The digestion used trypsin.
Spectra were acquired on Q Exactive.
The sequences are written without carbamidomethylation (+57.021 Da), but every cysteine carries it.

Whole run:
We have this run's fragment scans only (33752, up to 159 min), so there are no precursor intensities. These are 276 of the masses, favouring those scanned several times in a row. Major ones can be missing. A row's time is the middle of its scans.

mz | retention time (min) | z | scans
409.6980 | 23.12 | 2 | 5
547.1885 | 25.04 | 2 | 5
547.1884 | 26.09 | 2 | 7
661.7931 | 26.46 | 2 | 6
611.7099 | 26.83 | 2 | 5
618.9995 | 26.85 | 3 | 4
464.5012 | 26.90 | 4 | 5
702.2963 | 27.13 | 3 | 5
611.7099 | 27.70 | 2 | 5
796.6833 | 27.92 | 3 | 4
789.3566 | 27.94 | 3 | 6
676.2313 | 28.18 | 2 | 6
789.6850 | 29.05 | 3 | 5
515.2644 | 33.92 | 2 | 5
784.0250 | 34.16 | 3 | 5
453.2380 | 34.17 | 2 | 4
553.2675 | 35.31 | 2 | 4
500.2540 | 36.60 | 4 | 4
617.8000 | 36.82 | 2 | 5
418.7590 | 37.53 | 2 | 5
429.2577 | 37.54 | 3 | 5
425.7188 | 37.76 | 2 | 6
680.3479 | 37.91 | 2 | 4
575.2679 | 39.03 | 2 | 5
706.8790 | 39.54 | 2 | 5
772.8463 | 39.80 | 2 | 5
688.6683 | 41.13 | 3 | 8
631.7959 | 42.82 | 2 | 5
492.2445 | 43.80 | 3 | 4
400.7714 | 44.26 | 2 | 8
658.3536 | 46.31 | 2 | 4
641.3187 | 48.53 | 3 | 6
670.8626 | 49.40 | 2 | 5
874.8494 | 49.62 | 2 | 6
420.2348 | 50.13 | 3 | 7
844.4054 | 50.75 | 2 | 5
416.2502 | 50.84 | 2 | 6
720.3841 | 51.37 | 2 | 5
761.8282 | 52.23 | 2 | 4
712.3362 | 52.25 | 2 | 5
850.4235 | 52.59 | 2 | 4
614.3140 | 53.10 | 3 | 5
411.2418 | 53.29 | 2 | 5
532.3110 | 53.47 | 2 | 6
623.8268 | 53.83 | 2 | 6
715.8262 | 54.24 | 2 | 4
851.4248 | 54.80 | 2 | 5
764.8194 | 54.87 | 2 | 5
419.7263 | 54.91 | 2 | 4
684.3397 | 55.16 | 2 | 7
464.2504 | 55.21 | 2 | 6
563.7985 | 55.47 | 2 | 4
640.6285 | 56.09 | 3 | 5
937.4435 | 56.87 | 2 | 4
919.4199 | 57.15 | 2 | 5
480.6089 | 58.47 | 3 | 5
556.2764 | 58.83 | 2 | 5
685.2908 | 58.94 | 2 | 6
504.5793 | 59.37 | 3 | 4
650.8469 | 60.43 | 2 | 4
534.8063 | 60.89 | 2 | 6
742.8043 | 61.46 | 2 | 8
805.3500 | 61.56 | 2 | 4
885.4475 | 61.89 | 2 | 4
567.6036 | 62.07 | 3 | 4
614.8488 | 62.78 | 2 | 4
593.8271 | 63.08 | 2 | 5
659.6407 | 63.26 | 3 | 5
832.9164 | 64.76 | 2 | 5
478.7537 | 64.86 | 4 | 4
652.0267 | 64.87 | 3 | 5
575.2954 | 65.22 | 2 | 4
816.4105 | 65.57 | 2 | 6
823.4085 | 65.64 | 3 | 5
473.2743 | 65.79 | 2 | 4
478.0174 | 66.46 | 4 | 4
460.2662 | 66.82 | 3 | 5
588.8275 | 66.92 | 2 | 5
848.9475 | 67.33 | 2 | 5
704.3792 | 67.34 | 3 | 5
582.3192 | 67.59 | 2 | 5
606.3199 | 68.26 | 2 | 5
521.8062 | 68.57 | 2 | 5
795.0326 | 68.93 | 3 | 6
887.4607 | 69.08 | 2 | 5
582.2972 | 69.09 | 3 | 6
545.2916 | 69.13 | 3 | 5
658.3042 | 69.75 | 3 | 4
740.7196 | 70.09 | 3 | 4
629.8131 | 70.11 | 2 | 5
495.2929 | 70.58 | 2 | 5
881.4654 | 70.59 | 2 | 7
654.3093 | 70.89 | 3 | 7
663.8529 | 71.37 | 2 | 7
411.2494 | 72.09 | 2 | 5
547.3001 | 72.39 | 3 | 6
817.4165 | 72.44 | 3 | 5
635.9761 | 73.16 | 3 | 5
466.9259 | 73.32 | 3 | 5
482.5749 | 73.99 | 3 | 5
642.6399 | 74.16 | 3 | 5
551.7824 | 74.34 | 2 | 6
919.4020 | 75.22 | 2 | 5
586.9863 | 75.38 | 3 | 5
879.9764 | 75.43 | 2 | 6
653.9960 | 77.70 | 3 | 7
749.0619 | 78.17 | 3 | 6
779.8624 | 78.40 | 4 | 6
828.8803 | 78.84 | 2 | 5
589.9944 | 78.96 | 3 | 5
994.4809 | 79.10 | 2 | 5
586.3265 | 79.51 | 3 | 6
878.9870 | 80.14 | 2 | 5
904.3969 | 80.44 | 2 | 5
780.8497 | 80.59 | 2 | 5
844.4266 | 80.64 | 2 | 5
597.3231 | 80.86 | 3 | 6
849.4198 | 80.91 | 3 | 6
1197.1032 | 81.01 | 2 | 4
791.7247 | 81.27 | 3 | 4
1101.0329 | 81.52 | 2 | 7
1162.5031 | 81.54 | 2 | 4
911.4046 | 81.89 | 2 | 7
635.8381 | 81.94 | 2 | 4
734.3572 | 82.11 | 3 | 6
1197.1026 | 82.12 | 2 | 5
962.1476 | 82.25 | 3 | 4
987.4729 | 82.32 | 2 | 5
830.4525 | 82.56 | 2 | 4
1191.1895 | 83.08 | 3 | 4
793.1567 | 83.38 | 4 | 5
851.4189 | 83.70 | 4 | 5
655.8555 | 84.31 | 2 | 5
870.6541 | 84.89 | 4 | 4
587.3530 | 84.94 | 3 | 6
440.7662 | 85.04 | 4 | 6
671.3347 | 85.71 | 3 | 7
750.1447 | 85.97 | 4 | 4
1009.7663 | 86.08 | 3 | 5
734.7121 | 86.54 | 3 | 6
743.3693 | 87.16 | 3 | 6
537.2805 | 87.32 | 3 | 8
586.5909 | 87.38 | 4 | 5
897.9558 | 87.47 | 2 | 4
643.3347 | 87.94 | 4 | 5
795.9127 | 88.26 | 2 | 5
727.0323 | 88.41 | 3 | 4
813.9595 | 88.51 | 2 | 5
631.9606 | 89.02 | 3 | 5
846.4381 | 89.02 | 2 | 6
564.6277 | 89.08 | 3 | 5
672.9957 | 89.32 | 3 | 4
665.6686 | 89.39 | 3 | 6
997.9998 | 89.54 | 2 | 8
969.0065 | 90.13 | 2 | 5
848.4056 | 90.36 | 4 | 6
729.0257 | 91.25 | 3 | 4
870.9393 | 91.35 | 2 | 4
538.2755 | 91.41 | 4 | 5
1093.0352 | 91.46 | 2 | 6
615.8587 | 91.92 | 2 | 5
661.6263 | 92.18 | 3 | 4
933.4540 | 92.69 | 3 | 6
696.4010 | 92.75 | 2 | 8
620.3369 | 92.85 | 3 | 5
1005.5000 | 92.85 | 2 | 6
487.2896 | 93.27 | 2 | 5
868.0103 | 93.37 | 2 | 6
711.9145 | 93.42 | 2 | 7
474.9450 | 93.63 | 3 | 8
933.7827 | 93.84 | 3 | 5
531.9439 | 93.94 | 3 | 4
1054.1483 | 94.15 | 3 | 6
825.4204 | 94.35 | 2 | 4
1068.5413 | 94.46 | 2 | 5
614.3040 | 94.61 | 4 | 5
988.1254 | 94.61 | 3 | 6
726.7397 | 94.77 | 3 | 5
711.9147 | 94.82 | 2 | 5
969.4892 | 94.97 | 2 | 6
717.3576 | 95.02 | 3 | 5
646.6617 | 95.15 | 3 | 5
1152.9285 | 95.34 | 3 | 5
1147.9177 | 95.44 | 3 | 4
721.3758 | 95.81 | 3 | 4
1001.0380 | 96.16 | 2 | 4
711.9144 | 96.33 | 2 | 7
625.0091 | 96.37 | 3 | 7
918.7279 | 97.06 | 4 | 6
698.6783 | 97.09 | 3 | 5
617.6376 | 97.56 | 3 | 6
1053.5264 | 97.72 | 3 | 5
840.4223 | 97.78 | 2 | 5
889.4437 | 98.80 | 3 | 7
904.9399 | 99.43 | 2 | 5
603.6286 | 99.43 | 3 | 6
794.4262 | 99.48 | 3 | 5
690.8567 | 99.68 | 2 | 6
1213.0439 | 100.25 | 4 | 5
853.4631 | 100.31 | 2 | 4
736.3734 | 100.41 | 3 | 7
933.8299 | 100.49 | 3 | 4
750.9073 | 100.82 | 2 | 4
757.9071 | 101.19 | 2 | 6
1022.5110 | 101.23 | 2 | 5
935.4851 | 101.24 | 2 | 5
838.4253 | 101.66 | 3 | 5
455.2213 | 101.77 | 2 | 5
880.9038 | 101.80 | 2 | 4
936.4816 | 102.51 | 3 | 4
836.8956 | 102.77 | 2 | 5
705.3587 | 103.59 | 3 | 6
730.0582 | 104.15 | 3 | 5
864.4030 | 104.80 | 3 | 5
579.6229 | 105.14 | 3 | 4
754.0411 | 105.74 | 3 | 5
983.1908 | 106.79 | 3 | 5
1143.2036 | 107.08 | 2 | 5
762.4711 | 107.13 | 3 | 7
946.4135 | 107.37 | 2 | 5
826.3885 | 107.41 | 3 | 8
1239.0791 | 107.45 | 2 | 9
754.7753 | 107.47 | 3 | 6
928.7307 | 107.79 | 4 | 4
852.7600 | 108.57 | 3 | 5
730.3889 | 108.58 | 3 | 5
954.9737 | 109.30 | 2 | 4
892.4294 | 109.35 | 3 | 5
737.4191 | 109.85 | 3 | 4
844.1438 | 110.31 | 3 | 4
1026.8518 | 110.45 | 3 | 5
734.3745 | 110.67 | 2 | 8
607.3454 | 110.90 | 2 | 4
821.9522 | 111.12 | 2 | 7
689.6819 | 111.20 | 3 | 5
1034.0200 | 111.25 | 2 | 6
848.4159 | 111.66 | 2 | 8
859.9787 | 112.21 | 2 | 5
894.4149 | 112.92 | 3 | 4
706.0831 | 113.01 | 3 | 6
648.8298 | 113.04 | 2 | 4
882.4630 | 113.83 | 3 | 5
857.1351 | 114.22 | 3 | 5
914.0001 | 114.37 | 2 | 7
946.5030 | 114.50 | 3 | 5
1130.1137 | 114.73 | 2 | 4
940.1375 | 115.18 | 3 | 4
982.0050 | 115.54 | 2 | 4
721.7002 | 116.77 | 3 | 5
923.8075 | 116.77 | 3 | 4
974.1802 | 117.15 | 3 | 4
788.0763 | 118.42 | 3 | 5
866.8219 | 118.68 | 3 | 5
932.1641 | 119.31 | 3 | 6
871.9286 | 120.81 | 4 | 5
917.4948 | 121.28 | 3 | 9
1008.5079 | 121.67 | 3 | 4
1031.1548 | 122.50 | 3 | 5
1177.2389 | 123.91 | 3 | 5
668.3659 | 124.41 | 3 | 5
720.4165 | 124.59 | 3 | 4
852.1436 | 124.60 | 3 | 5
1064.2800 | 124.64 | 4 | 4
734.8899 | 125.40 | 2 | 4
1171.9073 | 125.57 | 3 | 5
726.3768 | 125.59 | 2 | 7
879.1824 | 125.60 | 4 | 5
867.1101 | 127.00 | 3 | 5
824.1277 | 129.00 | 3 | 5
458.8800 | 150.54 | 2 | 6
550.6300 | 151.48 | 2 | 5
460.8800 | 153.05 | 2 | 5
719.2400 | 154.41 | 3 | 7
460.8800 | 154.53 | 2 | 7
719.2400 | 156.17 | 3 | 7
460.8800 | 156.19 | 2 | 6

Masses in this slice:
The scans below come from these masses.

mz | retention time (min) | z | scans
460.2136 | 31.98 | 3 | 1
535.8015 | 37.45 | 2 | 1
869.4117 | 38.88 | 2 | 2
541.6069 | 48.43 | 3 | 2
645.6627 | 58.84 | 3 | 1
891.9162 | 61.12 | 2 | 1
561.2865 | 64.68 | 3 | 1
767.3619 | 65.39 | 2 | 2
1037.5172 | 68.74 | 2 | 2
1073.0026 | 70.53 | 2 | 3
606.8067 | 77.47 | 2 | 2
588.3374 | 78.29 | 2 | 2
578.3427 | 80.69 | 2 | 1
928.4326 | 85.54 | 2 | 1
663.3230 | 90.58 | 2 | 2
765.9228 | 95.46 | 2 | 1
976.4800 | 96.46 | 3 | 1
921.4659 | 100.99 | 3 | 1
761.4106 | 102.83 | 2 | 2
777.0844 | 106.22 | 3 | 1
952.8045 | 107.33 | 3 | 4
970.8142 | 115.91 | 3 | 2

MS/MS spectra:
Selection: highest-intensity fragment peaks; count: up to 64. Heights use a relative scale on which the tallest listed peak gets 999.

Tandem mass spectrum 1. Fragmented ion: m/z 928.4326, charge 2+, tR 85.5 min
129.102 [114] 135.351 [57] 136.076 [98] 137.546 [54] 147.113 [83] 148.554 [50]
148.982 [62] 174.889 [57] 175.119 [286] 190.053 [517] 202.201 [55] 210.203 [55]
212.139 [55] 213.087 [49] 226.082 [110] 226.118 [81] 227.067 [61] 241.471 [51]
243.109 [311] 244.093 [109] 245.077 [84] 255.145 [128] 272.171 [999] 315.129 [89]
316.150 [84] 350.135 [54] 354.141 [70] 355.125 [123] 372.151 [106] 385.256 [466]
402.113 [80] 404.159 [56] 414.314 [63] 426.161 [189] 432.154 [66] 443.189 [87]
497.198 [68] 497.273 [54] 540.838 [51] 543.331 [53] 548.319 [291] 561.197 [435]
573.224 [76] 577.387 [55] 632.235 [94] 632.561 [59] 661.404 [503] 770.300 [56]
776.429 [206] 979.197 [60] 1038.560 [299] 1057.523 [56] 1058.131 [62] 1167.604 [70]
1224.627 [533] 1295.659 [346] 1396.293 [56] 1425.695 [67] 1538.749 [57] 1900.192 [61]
Ions assigned: 175.119 y1, 272.171 y2, 385.256 y3, 548.319 y4, 661.404 y5, 776.429 y6, 1038.560 y8, 1167.604 y9, 1224.627 y10, 1295.659 y11, 1538.749 y13, 190.053 b1, 432.154 b3, 561.197 b4, 632.235 b5, 255.145 y2-NH3, 497.198 b4-CH4SO, 404.159 a3, 226.082 NE-H2O internal, 243.109 QN internal, 244.093 NE internal, 315.129 NEA internal, 350.135 GEY internal, 354.141 QNE-H2O internal, 372.151 QNE internal, 443.189 QNEA internal, 136.076 immonium Y
Top candidate: [Acetyl]-M[Oxidation]QNEAGEYVDLYIPR
Probability correct: 0.99
Not ruled out: none

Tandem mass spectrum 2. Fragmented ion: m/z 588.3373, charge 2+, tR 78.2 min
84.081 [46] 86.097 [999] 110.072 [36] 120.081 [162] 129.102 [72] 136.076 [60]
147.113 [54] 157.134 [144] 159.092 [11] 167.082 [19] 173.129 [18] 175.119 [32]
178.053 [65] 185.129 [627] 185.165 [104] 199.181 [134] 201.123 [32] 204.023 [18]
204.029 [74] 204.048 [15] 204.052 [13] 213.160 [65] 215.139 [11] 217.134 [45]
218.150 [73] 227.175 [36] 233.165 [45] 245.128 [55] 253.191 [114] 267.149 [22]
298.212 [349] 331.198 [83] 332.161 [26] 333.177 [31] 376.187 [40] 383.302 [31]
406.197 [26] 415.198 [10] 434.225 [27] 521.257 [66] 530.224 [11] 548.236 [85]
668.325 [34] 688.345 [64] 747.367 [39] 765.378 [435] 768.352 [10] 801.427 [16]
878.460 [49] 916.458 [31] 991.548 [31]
Ions assigned: 147.113 y1, 218.150 y2, 333.177 y3, 434.225 y4, 521.257 y5, 668.325 y6, 765.378 y7, 878.460 y8, 991.548 y9, 185.129 b2, 298.212 b3, 129.102 y1-H2O, 201.123 y2-NH3, 747.367 y7-H2O, 157.134 a2, 199.181 LI-CO internal, 217.134 PF-CO internal, 227.175 LI internal, 245.128 PF internal, 332.161 PFS internal, 548.236 PFSTD internal, 84.081 immonium K-NH3, 86.097 immonium L/I, 120.081 immonium F
Top candidate: IALIPFSTDAK
Probability correct: 0.99
Not ruled out: none

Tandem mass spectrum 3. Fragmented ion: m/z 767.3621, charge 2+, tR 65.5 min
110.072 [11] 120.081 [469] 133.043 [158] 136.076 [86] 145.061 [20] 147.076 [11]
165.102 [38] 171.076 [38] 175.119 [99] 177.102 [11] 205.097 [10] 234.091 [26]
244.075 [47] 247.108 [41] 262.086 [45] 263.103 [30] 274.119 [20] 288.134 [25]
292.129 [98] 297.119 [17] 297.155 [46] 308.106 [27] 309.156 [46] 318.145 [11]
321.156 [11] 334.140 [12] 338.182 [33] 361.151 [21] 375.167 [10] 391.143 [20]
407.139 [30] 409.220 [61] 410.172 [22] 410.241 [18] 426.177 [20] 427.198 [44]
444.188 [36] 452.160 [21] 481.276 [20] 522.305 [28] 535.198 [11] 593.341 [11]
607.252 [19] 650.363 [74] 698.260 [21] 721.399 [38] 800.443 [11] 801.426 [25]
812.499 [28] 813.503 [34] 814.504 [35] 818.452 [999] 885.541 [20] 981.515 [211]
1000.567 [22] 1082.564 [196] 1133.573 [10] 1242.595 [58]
Ions assigned: 175.119 y1, 338.182 y2, 409.220 y3, 522.305 y4, 593.341 y5, 650.363 y6, 721.399 y7, 818.452 y8, 981.515 y9, 1082.564 y10, 1242.595 y11, 145.061 b2, 292.129 b3, 452.160 b4, 321.156 y2-NH3, 801.426 y8-NH3, 274.119 b3-H2O, 535.198 b5-H2O, 698.260 b6-H2O, 177.102 GF-CO internal, 205.097 GF internal, 234.091 CT-CO internal, 244.075 CT-H2O internal, 262.086 CT internal, 297.155 PAGA internal, 308.106 FC internal, 410.241 PAGAI internal, 481.276 PAGAIA internal, 120.081 immonium F, 133.043 immonium C(cam), 136.076 immonium Y
Top candidate: SGFCTYPAGAIAYR
Probability correct: 0.99
Not ruled out: none

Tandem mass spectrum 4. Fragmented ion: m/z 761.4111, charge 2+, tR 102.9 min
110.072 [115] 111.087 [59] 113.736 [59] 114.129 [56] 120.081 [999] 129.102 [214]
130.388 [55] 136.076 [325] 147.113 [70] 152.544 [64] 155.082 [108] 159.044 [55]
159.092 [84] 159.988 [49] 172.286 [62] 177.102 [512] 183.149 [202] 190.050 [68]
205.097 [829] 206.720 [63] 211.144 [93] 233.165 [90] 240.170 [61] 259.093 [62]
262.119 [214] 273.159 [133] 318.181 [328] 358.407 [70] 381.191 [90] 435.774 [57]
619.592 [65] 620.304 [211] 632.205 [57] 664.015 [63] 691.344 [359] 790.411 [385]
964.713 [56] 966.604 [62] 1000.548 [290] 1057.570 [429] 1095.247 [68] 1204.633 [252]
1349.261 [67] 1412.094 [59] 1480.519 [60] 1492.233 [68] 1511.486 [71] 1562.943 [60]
Ions assigned: 147.113 y1, 620.304 y5, 691.344 y6, 790.411 y7, 1000.548 y9, 1057.570 y10, 1204.633 y11, 205.097 b2, 318.181 b3, 129.102 y1-H2O, 177.102 a2, 155.082 GP internal, 183.149 PI-CO internal, 211.144 PI internal, 120.081 immonium F
Top candidate: GFLFGPIVAMNLDK
Probability correct: 0.99
Not ruled out: none

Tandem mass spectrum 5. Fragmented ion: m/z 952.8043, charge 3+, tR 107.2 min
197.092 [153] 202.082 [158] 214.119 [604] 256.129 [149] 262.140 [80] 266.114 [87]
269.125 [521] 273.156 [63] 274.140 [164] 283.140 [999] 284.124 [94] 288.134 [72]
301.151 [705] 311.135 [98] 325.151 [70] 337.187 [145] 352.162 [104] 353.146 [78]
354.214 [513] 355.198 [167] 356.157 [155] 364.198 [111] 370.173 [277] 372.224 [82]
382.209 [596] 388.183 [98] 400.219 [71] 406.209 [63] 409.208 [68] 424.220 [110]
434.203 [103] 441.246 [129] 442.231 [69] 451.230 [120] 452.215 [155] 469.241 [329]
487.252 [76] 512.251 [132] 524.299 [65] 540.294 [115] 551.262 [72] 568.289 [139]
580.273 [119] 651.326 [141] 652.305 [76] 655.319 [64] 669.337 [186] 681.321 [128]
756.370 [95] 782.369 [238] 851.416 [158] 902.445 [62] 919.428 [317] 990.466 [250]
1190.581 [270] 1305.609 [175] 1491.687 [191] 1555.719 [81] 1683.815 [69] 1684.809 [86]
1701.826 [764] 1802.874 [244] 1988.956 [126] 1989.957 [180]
Ions assigned: 262.140 y2, 409.208 y3, 580.273 y5, 681.321 y6, 782.369 y7, 919.428 y8, 990.466 y9, 1190.581 y11, 1305.609 y12, 1491.687 y13, 1701.826 y15, 851.416 y15(2+), 1802.874 y16, 1988.956 y17, 214.119 b2, 301.151 b3, 400.219 b4, 487.252 b5, 1683.815 y15-H2O, 1684.809 y15-NH3, 197.092 b2-NH3, 283.140 b3-H2O, 284.124 b3-NH3, 382.209 b4-H2O, 469.241 b5-H2O, 273.156 a3, 372.224 a4, 202.082 NS internal, 256.129 SVS-H2O internal, 269.125 PGN internal, 274.140 SVS internal, 288.134 WT internal, 356.157 SPGN internal, 388.183 NSVS internal, 512.251 PLWD internal, 568.289 PGNIW internal, 669.337 PGNIWT internal, 1989.957 y17 M+1
Top candidate: VNSVSPGNIWTPLWDSLAHTTGNFDK
Probability correct: 0.99
Not ruled out: none

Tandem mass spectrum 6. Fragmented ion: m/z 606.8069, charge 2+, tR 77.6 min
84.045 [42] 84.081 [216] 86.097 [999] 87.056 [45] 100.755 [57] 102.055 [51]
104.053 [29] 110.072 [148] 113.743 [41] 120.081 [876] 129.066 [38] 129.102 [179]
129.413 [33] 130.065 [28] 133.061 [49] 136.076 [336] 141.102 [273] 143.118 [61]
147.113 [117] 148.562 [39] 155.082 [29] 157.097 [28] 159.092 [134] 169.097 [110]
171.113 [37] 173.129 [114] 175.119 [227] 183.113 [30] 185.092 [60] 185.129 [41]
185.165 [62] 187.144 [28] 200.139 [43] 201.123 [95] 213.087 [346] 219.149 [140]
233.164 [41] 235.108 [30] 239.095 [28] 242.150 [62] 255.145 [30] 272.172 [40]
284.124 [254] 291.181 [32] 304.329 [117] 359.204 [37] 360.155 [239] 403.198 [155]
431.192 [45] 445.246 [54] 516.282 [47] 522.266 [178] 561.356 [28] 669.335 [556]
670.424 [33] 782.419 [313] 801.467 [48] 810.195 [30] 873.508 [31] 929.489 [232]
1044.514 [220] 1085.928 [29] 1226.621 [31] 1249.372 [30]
Ions assigned: 175.119 y1, 272.172 y2, 359.204 y3, 522.266 y4, 669.335 y5, 782.419 y6, 929.489 y7, 1044.514 y8, 169.097 b2, 284.124 b3, 431.192 b4, 255.145 y2-NH3, 141.102 a2, 403.198 a4, 157.097 SP-CO internal, 185.092 SP internal, 213.087 PD internal, 360.155 PDF internal, 86.097 immonium L/I, 120.081 immonium F, 136.076 immonium Y
Top candidate: APDFIFYSPR
Probability correct: 0.99
Not ruled out: none

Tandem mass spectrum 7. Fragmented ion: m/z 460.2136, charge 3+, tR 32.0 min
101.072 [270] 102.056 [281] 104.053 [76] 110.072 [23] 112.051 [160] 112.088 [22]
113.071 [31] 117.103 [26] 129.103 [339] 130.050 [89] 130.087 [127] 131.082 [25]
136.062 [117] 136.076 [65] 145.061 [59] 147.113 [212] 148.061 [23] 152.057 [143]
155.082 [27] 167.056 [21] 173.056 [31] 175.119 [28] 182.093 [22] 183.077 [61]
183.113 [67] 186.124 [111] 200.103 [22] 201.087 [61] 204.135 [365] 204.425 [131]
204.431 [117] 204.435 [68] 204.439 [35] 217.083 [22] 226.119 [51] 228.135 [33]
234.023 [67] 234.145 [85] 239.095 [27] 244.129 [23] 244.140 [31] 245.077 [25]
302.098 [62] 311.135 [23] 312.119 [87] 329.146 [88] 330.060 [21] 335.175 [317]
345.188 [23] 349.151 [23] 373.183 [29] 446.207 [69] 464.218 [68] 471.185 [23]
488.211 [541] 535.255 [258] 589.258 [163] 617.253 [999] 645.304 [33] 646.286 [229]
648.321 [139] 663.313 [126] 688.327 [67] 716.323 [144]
Ions assigned: 147.113 y1, 204.135 y2, 335.175 y3, 464.218 y4, 535.255 y5, 663.313 y6, 244.140 b2, 373.183 b3, 488.211 b4, 617.253 b5, 716.323 b6, 129.103 y1-H2O, 130.087 y1-NH3, 186.124 y2-H2O, 446.207 y4-H2O, 645.304 y6-H2O, 646.286 y6-NH3, 471.185 b4-NH3, 345.188 a3, 589.258 a5, 688.327 a6, 183.077 AE-H2O internal, 200.103 QA internal, 201.087 AE internal, 217.083 SE internal, 228.135 VQ internal, 245.077 ED internal, 311.135 QAE-H2O internal, 329.146 QAE internal, 101.072 immonium Q, 102.056 immonium E, 104.053 immonium M, 112.088 immonium R-NH3
Top candidate: RSEDEVQAEMGK
Probability correct: 0.99
Not ruled out: none

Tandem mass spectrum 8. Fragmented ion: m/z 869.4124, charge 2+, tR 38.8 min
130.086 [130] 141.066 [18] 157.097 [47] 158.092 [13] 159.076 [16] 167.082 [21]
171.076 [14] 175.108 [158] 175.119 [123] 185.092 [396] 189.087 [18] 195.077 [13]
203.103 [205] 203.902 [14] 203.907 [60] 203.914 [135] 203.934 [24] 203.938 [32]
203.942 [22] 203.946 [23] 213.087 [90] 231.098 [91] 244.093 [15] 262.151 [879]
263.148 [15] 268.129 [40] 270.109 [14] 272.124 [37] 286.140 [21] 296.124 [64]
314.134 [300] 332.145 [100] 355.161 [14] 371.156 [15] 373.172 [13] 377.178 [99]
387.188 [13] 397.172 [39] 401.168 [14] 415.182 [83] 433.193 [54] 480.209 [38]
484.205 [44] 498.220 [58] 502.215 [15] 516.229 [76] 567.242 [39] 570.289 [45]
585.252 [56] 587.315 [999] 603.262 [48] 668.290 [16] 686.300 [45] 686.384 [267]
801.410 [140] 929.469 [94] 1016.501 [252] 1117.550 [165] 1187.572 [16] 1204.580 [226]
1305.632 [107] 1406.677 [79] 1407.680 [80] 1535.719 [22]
Ions assigned: 175.119 y1, 262.151 y2, 377.178 y3, 587.315 y5, 686.384 y6, 801.410 y7, 929.469 y8, 1016.501 y9, 1117.550 y10, 1204.580 y11, 1305.632 y12, 1406.677 y13, 1535.719 y14, 203.103 b2, 332.145 b3, 433.193 b4, 158.092 y1-NH3, 570.289 y5-NH3, 185.092 b2-H2O, 314.134 b3-H2O, 415.182 b4-H2O, 516.229 b5-H2O, 603.262 b6-H2O, 175.108 a2, 171.076 TS-H2O internal, 189.087 TS internal, 213.087 TE-H2O internal, 231.098 TE internal, 244.093 QD internal, 1407.680 y13 M+1
Top candidate: TTETTSTSQDVPIDSR
Probability correct: 0.99
Not ruled out: none

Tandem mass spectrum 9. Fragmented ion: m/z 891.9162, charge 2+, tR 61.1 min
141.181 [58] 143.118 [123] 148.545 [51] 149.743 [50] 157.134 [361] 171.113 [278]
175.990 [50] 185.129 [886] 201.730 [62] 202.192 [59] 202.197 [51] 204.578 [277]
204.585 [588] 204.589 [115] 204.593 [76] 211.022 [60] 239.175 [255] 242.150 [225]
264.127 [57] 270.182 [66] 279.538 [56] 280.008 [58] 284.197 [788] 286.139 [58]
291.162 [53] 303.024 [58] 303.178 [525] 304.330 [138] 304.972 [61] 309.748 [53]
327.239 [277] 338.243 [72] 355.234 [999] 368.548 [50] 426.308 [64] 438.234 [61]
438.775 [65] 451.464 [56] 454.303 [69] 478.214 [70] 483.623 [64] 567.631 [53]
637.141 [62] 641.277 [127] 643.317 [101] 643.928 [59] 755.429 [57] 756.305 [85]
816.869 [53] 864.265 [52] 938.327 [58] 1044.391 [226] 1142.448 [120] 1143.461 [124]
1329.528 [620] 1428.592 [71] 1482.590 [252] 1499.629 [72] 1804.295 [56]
Ions assigned: 478.214 y4, 641.277 y5, 756.305 y6, 1044.391 y8, 1143.461 y9, 1329.528 y11, 1428.592 y12, 1499.629 y13, 185.129 b2, 284.197 b3, 355.234 b4, 454.303 b5, 157.134 a2, 327.239 a4, 426.308 a5, 143.118 VA-CO internal, 171.113 VA internal, 270.182 VAV internal, 286.139 VGE internal
Top candidate: ALVAVGEVCQDYDTDK
Probability correct: 0.99
Not ruled out: none

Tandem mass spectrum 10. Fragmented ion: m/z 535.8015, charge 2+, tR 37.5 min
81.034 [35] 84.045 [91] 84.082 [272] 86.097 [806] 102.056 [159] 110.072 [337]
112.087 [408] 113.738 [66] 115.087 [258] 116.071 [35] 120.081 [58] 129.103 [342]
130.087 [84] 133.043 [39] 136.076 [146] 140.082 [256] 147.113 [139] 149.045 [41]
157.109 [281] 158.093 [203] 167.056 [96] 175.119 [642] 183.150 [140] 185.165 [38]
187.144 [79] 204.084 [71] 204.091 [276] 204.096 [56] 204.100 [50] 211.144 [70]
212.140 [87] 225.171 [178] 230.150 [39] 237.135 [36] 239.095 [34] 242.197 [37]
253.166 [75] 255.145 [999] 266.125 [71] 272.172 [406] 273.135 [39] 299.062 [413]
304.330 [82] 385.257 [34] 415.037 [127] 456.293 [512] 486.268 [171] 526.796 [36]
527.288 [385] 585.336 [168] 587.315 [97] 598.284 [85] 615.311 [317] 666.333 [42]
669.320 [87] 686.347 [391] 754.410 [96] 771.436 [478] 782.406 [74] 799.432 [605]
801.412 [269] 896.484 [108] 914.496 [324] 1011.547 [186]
Ions assigned: 175.119 y1, 272.172 y2, 385.257 y3, 456.293 y4, 585.336 y5, 801.412 y7, 914.496 y8, 486.268 b4, 615.311 b5, 686.347 b6, 799.432 b7, 896.484 b8, 157.109 y1-H2O, 158.093 y1-NH3, 255.145 y2-NH3, 253.166 b2-NH3, 598.284 b5-NH3, 669.320 b6-NH3, 782.406 b7-NH3, 242.197 a2, 587.315 a5, 771.436 a7, 526.796 precursor-H2O(2+), 527.288 precursor-NH3(2+), 183.150 LP-CO internal, 211.144 LP internal, 84.045 immonium E-H2O, 86.097 immonium L/I, 102.056 immonium E, 112.087 immonium R-NH3
Top candidate: RLSEEALPR
Probability correct: 0.99
Not ruled out: none

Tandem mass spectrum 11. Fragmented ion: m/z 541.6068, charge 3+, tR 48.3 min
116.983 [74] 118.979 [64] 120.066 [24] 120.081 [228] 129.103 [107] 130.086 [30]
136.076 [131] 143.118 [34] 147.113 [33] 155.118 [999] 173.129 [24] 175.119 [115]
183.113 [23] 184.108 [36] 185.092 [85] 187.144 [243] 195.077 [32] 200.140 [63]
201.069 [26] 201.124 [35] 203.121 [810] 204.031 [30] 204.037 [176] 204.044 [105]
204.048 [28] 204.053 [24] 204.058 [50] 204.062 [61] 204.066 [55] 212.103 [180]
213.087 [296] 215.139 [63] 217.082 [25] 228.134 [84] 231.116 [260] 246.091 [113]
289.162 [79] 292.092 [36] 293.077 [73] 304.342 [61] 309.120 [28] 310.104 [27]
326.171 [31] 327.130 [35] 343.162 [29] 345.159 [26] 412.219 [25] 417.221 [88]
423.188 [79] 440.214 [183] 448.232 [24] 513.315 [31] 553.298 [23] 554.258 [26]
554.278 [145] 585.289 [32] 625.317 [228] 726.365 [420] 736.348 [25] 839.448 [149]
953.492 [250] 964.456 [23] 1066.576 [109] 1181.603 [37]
Ions assigned: 175.119 y1, 289.162 y2, 417.221 y3, 554.278 y4, 625.317 y5, 726.365 y6, 839.448 y7, 953.492 y8, 1066.576 y9, 1181.603 y10, 231.116 b2, 345.159 b3, 203.121 a2, 326.171 PDL internal, 327.130 NPD internal, 343.162 DLN internal, 440.214 NPDL internal, 553.298 PDLNI internal
Top candidate: VMNPDLNITAHQNR
Probability correct: 0.99
Not ruled out: none

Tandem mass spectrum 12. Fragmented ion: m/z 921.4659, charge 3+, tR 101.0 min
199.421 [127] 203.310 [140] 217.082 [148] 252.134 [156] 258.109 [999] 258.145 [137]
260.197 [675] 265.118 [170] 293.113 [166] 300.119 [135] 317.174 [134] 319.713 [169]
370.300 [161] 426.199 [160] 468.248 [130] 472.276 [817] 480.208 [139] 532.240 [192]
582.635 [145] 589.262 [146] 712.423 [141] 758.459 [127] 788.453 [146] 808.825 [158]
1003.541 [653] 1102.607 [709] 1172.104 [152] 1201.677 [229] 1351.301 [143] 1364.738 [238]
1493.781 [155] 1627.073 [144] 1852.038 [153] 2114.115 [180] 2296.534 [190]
Ions assigned: 260.197 y2, 472.276 y4, 788.453 y7, 1003.541 y10, 1102.607 y11, 1201.677 y12, 1364.738 y13, 1493.781 y14, 258.109 b3, 589.262 b6-H2O, 217.082 DT internal, 258.145 SVA internal, 265.118 TY internal, 293.113 EY internal
Top candidate: AGEYSVAVDTYLEYVVGSATSKPDIK
Probability correct: 0.90
Not ruled out: none

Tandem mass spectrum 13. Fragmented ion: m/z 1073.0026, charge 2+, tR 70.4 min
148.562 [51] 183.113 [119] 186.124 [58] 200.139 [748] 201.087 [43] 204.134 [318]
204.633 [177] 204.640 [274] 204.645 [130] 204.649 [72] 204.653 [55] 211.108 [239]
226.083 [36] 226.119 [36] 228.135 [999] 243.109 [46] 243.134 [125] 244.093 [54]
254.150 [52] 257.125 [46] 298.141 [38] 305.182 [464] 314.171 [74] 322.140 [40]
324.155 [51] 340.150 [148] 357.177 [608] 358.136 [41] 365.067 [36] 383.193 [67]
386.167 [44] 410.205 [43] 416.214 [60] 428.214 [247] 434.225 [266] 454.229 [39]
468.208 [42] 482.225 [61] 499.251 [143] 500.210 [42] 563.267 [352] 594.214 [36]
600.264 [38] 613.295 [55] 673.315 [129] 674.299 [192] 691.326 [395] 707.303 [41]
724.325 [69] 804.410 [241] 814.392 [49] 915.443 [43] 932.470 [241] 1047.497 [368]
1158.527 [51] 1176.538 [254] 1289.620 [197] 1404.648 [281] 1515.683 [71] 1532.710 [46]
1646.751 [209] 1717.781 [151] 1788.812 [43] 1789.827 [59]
Ions assigned: 204.134 y2, 305.182 y3, 434.225 y4, 563.267 y5, 691.326 y6, 804.410 y7, 932.470 y8, 1047.497 y9, 1176.538 y10, 1289.620 y11, 1404.648 y12, 1532.710 y13, 1646.751 y14, 1717.781 y15, 1788.812 y16, 228.135 b2, 357.177 b3, 428.214 b4, 499.251 b5, 613.295 b6, 186.124 y2-H2O, 416.214 y4-H2O, 673.315 y6-H2O, 674.299 y6-NH3, 915.443 y8-NH3, 1158.527 y10-H2O, 1515.683 y13-NH3, 211.108 b2-NH3, 340.150 b3-NH3, 410.205 b4-H2O, 482.225 b5-NH3, 724.325 b7-NH3, 200.139 a2, 201.087 EA internal, 243.109 NQ internal, 243.134 LE internal, 244.093 QD internal, 257.125 AAN internal, 314.171 LEA internal, 358.136 NQD internal, 386.167 EAAN internal, 1789.827 y16 M+1
Top candidate: NLEAANQDLEDQIQEETGK
Probability correct: 0.99
Not ruled out: none

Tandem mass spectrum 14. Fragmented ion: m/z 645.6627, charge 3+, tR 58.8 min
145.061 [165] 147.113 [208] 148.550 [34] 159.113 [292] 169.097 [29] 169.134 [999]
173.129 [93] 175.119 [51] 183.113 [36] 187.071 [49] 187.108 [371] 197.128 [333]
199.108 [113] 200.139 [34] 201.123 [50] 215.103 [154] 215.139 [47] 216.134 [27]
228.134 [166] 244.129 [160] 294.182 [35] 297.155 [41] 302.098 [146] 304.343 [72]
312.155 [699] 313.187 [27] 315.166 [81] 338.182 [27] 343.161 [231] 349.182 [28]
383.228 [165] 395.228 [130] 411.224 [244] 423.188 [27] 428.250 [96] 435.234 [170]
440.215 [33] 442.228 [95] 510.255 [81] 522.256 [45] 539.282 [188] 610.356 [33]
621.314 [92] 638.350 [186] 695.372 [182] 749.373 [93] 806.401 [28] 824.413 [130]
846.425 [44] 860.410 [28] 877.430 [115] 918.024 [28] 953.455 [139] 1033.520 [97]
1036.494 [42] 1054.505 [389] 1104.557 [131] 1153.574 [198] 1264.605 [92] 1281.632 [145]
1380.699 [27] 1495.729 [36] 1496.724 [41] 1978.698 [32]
Ions assigned: 147.113 y1, 294.182 y2, 395.228 y3, 510.255 y4, 638.350 y5, 695.372 y6, 824.413 y7, 953.455 y8, 1054.505 y9, 1153.574 y10, 1281.632 y11, 1380.699 y12, 1495.729 y13, 846.425 y15(2+), 145.061 b2, 244.129 b3, 806.401 y7-H2O, 1036.494 y9-H2O, 1264.605 y11-NH3, 216.134 a3, 297.155 EGK-H2O internal, 312.155 PVD internal, 315.166 EGK internal, 343.161 DVQ internal, 411.224 VPVD internal, 428.250 VQVT internal, 442.228 VDVQ internal, 539.282 PVDVQ internal, 1496.724 y13 M+1
Top candidate: SGVPVDVQVTEEGKDTFK
Probability correct: 0.99
Not ruled out: none

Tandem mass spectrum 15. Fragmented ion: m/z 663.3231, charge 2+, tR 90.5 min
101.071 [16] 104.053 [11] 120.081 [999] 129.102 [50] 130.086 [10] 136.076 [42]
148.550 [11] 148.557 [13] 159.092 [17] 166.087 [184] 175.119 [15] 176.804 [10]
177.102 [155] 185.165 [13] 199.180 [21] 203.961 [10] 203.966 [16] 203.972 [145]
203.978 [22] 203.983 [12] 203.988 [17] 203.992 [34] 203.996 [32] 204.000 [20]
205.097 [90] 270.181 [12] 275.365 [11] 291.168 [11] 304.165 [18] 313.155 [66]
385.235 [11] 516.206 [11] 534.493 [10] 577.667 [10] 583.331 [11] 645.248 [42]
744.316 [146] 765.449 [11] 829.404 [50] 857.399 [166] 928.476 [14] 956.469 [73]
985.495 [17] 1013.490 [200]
Ions assigned: 166.087 y1, 313.155 y2, 516.206 b4, 645.248 b5, 744.316 b6, 857.399 b7, 956.469 b8, 1013.490 b9, 829.404 a7, 928.476 a8, 985.495 a9, 177.102 GF-CO internal, 205.097 GF internal, 270.181 IVG internal, 304.165 VGF internal, 120.081 immonium F
Top candidate: ERDDEVIVGFF
Probability correct: 0.99
Not ruled out: none

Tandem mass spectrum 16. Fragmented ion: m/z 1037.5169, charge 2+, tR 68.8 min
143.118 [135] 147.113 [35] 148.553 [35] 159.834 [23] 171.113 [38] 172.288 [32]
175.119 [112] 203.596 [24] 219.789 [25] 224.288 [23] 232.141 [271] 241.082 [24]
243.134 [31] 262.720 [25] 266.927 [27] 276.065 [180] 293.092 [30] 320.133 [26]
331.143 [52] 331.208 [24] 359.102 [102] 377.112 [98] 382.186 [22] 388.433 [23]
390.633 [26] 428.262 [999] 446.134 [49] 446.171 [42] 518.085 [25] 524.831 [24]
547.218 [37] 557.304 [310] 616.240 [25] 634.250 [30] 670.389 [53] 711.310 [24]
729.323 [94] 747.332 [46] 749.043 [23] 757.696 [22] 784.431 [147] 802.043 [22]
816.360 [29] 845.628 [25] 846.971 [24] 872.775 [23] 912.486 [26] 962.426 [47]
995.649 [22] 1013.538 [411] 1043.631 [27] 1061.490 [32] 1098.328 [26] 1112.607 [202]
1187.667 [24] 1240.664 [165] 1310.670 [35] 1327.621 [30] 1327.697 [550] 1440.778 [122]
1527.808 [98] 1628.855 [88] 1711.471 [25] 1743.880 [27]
Ions assigned: 175.119 y1, 232.141 y2, 331.208 y3, 428.262 y4, 557.304 y5, 670.389 y6, 784.431 y7, 912.486 y8, 1013.538 y9, 1112.607 y10, 1240.664 y11, 1327.697 y12, 1440.778 y13, 1527.808 y14, 1628.855 y15, 1743.880 y16, 171.113 b2, 331.143 b3, 446.171 b4, 547.218 b5, 634.250 b6, 747.332 b7, 962.426 b9, 1061.490 b10, 1310.670 y12-NH3, 616.240 b6-H2O, 729.323 b7-H2O, 816.360 b8-H2O, 143.118 a2, 243.134 IE internal, 276.065 CD internal, 359.102 CDT-H2O internal, 377.112 CDT internal
Top candidate: AVCDTSLSQVTQNIEPVGR
Probability correct: 0.99
Not ruled out: none

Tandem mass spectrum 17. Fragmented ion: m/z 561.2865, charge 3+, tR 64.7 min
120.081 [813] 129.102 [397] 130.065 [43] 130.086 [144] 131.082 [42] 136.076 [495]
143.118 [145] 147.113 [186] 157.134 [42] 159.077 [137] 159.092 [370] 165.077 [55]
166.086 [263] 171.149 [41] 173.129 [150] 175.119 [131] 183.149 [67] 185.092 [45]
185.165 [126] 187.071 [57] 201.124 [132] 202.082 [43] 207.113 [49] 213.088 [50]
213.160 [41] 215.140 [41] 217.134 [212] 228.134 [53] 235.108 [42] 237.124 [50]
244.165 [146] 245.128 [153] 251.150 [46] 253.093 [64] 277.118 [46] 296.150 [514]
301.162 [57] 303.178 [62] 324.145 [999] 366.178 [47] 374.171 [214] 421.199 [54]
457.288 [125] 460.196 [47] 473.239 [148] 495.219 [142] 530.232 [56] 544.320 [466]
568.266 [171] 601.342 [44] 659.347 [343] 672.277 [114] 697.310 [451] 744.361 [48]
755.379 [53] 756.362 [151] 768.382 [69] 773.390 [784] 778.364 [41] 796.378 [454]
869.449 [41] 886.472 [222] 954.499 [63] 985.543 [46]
Ions assigned: 147.113 y1, 244.165 y2, 457.288 y4, 544.320 y5, 659.347 y6, 773.390 y7, 886.472 y8, 985.543 y9, 324.145 b2, 421.199 b3, 568.266 b4, 697.310 b5, 796.378 b6, 129.102 y1-H2O, 130.086 y1-NH3, 755.379 y7-H2O, 756.362 y7-NH3, 869.449 y8-NH3, 778.364 b6-H2O, 296.150 a2, 768.382 a6, 185.165 VI-CO internal, 213.160 VI internal, 217.134 PF-CO internal, 228.134 IN internal, 245.128 PF internal, 277.118 FQ[Deamidated] internal, 301.162 SGR internal, 374.171 PFQ[Deamidated] internal, 473.239 PFQ[Deamidated]V internal, 120.081 immonium F, 159.092 immonium W
Top candidate: HWPFQ[Deamidated]VINDSGRPK
Probability correct: 0.99
Not ruled out: none

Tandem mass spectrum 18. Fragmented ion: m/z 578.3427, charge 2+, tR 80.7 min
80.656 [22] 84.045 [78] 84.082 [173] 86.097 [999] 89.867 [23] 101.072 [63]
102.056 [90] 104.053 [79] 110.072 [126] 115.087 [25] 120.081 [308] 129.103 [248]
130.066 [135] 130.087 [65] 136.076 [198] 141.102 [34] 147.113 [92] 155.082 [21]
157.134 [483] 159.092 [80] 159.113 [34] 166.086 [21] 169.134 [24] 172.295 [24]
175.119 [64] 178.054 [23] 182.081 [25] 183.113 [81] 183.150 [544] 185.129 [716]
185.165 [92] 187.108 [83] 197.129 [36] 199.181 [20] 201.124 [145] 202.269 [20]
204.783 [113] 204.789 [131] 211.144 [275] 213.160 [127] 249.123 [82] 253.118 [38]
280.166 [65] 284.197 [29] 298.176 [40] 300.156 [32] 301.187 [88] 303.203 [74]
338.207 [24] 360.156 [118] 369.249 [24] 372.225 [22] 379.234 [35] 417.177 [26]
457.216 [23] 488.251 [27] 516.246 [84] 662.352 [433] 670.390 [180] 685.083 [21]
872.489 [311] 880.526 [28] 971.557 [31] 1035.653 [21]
Ions assigned: 147.113 y1, 303.203 y3, 662.352 y6, 872.489 y8, 971.557 y9, 185.129 b2, 284.197 b3, 129.103 y1-H2O, 130.087 y1-NH3, 157.134 a2, 169.134 VP-CO internal, 183.150 PL-CO internal, 185.165 IV-CO internal, 197.129 VP internal, 211.144 PL internal, 213.160 IV internal, 360.156 PFD internal, 417.177 PFDG internal, 516.246 PFDGV internal, 84.082 immonium K-NH3, 86.097 immonium L/I, 120.081 immonium F
Top candidate: AIVPLPFDGVK
Probability correct: 0.95
Not ruled out: none

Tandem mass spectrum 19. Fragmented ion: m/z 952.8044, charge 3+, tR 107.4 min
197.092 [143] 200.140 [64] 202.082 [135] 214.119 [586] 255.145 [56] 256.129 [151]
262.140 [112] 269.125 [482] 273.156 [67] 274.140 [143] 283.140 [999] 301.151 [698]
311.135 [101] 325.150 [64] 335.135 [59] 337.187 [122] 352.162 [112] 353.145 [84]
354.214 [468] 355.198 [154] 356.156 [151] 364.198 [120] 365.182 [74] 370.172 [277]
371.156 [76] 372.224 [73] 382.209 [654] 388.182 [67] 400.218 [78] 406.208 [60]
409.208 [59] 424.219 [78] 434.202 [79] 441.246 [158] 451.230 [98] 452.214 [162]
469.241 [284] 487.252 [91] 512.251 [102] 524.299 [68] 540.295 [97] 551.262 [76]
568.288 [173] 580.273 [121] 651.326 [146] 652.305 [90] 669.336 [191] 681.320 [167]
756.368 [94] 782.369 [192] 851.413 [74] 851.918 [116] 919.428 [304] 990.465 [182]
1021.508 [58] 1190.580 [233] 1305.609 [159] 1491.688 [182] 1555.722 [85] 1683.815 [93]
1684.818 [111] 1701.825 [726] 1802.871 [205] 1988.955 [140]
The same precursor as scan 5 and at about the same time. The peaks in common include that scan's y9, y11, y12, y13, y15, y15(2+), y16 and y17.
Ions assigned: 262.140 y2, 409.208 y3, 580.273 y5, 681.320 y6, 782.369 y7, 919.428 y8, 990.465 y9, 1190.580 y11, 1305.609 y12, 1491.688 y13, 1701.825 y15, 851.413 y15(2+), 1802.871 y16, 1988.955 y17, 214.119 b2, 301.151 b3, 400.218 b4, 487.252 b5, 1683.815 y15-H2O, 197.092 b2-NH3, 283.140 b3-H2O, 382.209 b4-H2O, 469.241 b5-H2O, 273.156 a3, 372.224 a4, 202.082 NS internal, 256.129 SVS-H2O internal, 269.125 PGN internal, 274.140 SVS internal, 356.156 SPGN internal, 388.182 NSVS internal, 512.251 PLWD internal, 568.288 PGNIW internal, 669.336 PGNIWT internal, 851.918 y15(2+) M+1, 1684.818 y15-H2O M+1
Top candidate: VNSVSPGNIWTPLWDSLAHTTGNFDK
Probability correct: 0.99
Not ruled out: none

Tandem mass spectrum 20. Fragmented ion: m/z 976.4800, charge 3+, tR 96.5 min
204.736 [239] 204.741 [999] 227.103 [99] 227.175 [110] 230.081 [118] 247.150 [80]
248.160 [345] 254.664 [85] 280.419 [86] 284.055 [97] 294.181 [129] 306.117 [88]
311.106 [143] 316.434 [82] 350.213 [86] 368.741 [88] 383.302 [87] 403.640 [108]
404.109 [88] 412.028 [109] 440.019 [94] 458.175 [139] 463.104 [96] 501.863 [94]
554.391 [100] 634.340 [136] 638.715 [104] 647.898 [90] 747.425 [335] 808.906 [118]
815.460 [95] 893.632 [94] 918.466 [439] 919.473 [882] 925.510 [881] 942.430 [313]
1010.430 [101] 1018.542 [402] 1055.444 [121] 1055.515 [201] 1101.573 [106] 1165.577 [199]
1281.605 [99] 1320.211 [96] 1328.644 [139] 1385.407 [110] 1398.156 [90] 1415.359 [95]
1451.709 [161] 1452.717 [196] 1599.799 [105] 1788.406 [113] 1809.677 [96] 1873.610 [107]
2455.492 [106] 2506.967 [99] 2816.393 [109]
Ions assigned: 248.160 y2, 634.340 y6, 747.425 y7, 919.473 y9, 1018.542 y10, 1165.577 y11, 1328.644 y12, 227.175 b2, 942.430 b8, 1055.515 b9, 1281.605 b11, 1451.709 b13, 1101.573 y11-CH4SO, 1398.156 y25-H2O(2+), 458.175 FYM[Oxidation] internal, 1452.717 b13 M+1
Top candidate: ILNGEYDHLPEVAFYM[Oxidation]VGDISEAVTK via the M+1 peak
Probability correct: 0.90
Not ruled out: none

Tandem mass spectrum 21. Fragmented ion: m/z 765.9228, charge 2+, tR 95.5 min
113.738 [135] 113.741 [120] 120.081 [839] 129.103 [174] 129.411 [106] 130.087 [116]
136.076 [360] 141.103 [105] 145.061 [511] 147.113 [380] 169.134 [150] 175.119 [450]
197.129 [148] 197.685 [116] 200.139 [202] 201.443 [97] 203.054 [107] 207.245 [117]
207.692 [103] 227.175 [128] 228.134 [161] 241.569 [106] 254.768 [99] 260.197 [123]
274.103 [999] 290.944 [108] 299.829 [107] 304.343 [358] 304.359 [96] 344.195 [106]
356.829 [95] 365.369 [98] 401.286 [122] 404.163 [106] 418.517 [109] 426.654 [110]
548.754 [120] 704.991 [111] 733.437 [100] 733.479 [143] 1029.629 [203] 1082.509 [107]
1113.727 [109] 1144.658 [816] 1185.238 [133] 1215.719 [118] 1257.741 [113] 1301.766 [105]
Ions assigned: 175.119 y1, 401.286 y3, 1029.629 y9, 1144.658 y10, 1257.741 y11, 145.061 b2, 274.103 b3
Top candidate: SGEIDSSELLVLLR
Probability correct: 0.90
Not ruled out: none

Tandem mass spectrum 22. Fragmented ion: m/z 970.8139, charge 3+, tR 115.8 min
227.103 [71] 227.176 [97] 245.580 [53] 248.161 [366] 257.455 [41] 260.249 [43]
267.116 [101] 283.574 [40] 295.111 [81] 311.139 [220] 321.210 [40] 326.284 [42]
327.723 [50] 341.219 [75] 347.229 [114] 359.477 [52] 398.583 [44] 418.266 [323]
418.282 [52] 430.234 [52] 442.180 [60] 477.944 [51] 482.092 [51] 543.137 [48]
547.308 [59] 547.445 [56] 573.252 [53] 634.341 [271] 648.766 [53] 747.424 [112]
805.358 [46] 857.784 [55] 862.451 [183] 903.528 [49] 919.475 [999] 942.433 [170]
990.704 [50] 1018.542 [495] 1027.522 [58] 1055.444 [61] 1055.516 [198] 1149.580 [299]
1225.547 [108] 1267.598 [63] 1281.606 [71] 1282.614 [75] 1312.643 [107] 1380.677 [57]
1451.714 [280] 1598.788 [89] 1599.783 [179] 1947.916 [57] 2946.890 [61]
Ions assigned: 248.161 y2, 347.229 y3, 418.266 y4, 547.308 y5, 634.341 y6, 747.424 y7, 862.451 y8, 919.475 y9, 1018.542 y10, 1149.580 y11, 1312.643 y12, 227.176 b2, 341.219 b3, 942.433 b8, 1055.516 b9, 1281.606 b11, 1380.677 b12, 1451.714 b13, 1598.788 b14, 1282.614 b23(2+), 1027.522 a9, 227.103 PE internal, 267.116 YM-CO internal, 295.111 YM internal, 311.139 FY internal, 442.180 FYM internal
Top candidate: ILNGEYDHLPEVAFYMVGDISEAVTK
Probability correct: 0.99
Not ruled out: none

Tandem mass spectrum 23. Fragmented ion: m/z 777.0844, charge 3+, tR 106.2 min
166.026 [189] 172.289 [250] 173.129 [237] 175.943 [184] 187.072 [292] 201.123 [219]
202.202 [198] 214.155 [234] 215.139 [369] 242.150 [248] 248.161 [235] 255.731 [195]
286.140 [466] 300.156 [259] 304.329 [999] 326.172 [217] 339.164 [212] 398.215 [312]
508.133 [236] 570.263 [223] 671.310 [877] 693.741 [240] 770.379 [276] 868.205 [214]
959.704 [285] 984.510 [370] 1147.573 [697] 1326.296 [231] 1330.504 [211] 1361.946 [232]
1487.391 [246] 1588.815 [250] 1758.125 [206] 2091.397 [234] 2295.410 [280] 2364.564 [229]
Ions assigned: 398.215 y3, 570.263 y5, 671.310 y6, 770.379 y7, 984.510 y9, 1147.573 y10, 286.140 b3, 300.156 GEL internal
Top candidate: VGELTLQINTLYTLVTGDHNK
Probability correct: 0.90
Not ruled out: none

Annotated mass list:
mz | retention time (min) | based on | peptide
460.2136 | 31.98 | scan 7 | RSEDEVQAEMGK
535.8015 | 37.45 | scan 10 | RLSEEALPR
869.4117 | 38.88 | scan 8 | TTETTSTSQDVPIDSR
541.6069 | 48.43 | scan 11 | VMNPDLNITAHQNR
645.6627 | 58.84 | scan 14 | SGVPVDVQVTEEGKDTFK
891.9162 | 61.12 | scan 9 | ALVAVGEVCQDYDTDK
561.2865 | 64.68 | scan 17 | HWPFQ[Deamidated]VINDSGRPK
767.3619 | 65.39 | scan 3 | SGFCTYPAGAIAYR
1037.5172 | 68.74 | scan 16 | AVCDTSLSQVTQNIEPVGR
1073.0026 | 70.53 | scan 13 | NLEAANQDLEDQIQEETGK
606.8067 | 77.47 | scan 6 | APDFIFYSPR
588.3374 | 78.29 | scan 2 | IALIPFSTDAK
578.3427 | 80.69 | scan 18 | AIVPLPFDGVK
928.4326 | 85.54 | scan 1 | [Acetyl]-M[Oxidation]QNEAGEYVDLYIPR
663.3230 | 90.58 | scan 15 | ERDDEVIVGFF
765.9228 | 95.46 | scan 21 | SGEIDSSELLVLLR
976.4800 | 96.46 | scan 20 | ILNGEYDHLPEVAFYM[Oxidation]VGDISEAVTK via the M+1 peak
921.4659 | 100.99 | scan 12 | AGEYSVAVDTYLEYVVGSATSKPDIK
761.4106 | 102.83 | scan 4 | GFLFGPIVAMNLDK
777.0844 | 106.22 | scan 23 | VGELTLQINTLYTLVTGDHNK
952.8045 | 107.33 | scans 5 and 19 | VNSVSPGNIWTPLWDSLAHTTGNFDK
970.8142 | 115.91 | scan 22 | ILNGEYDHLPEVAFYMVGDISEAVTK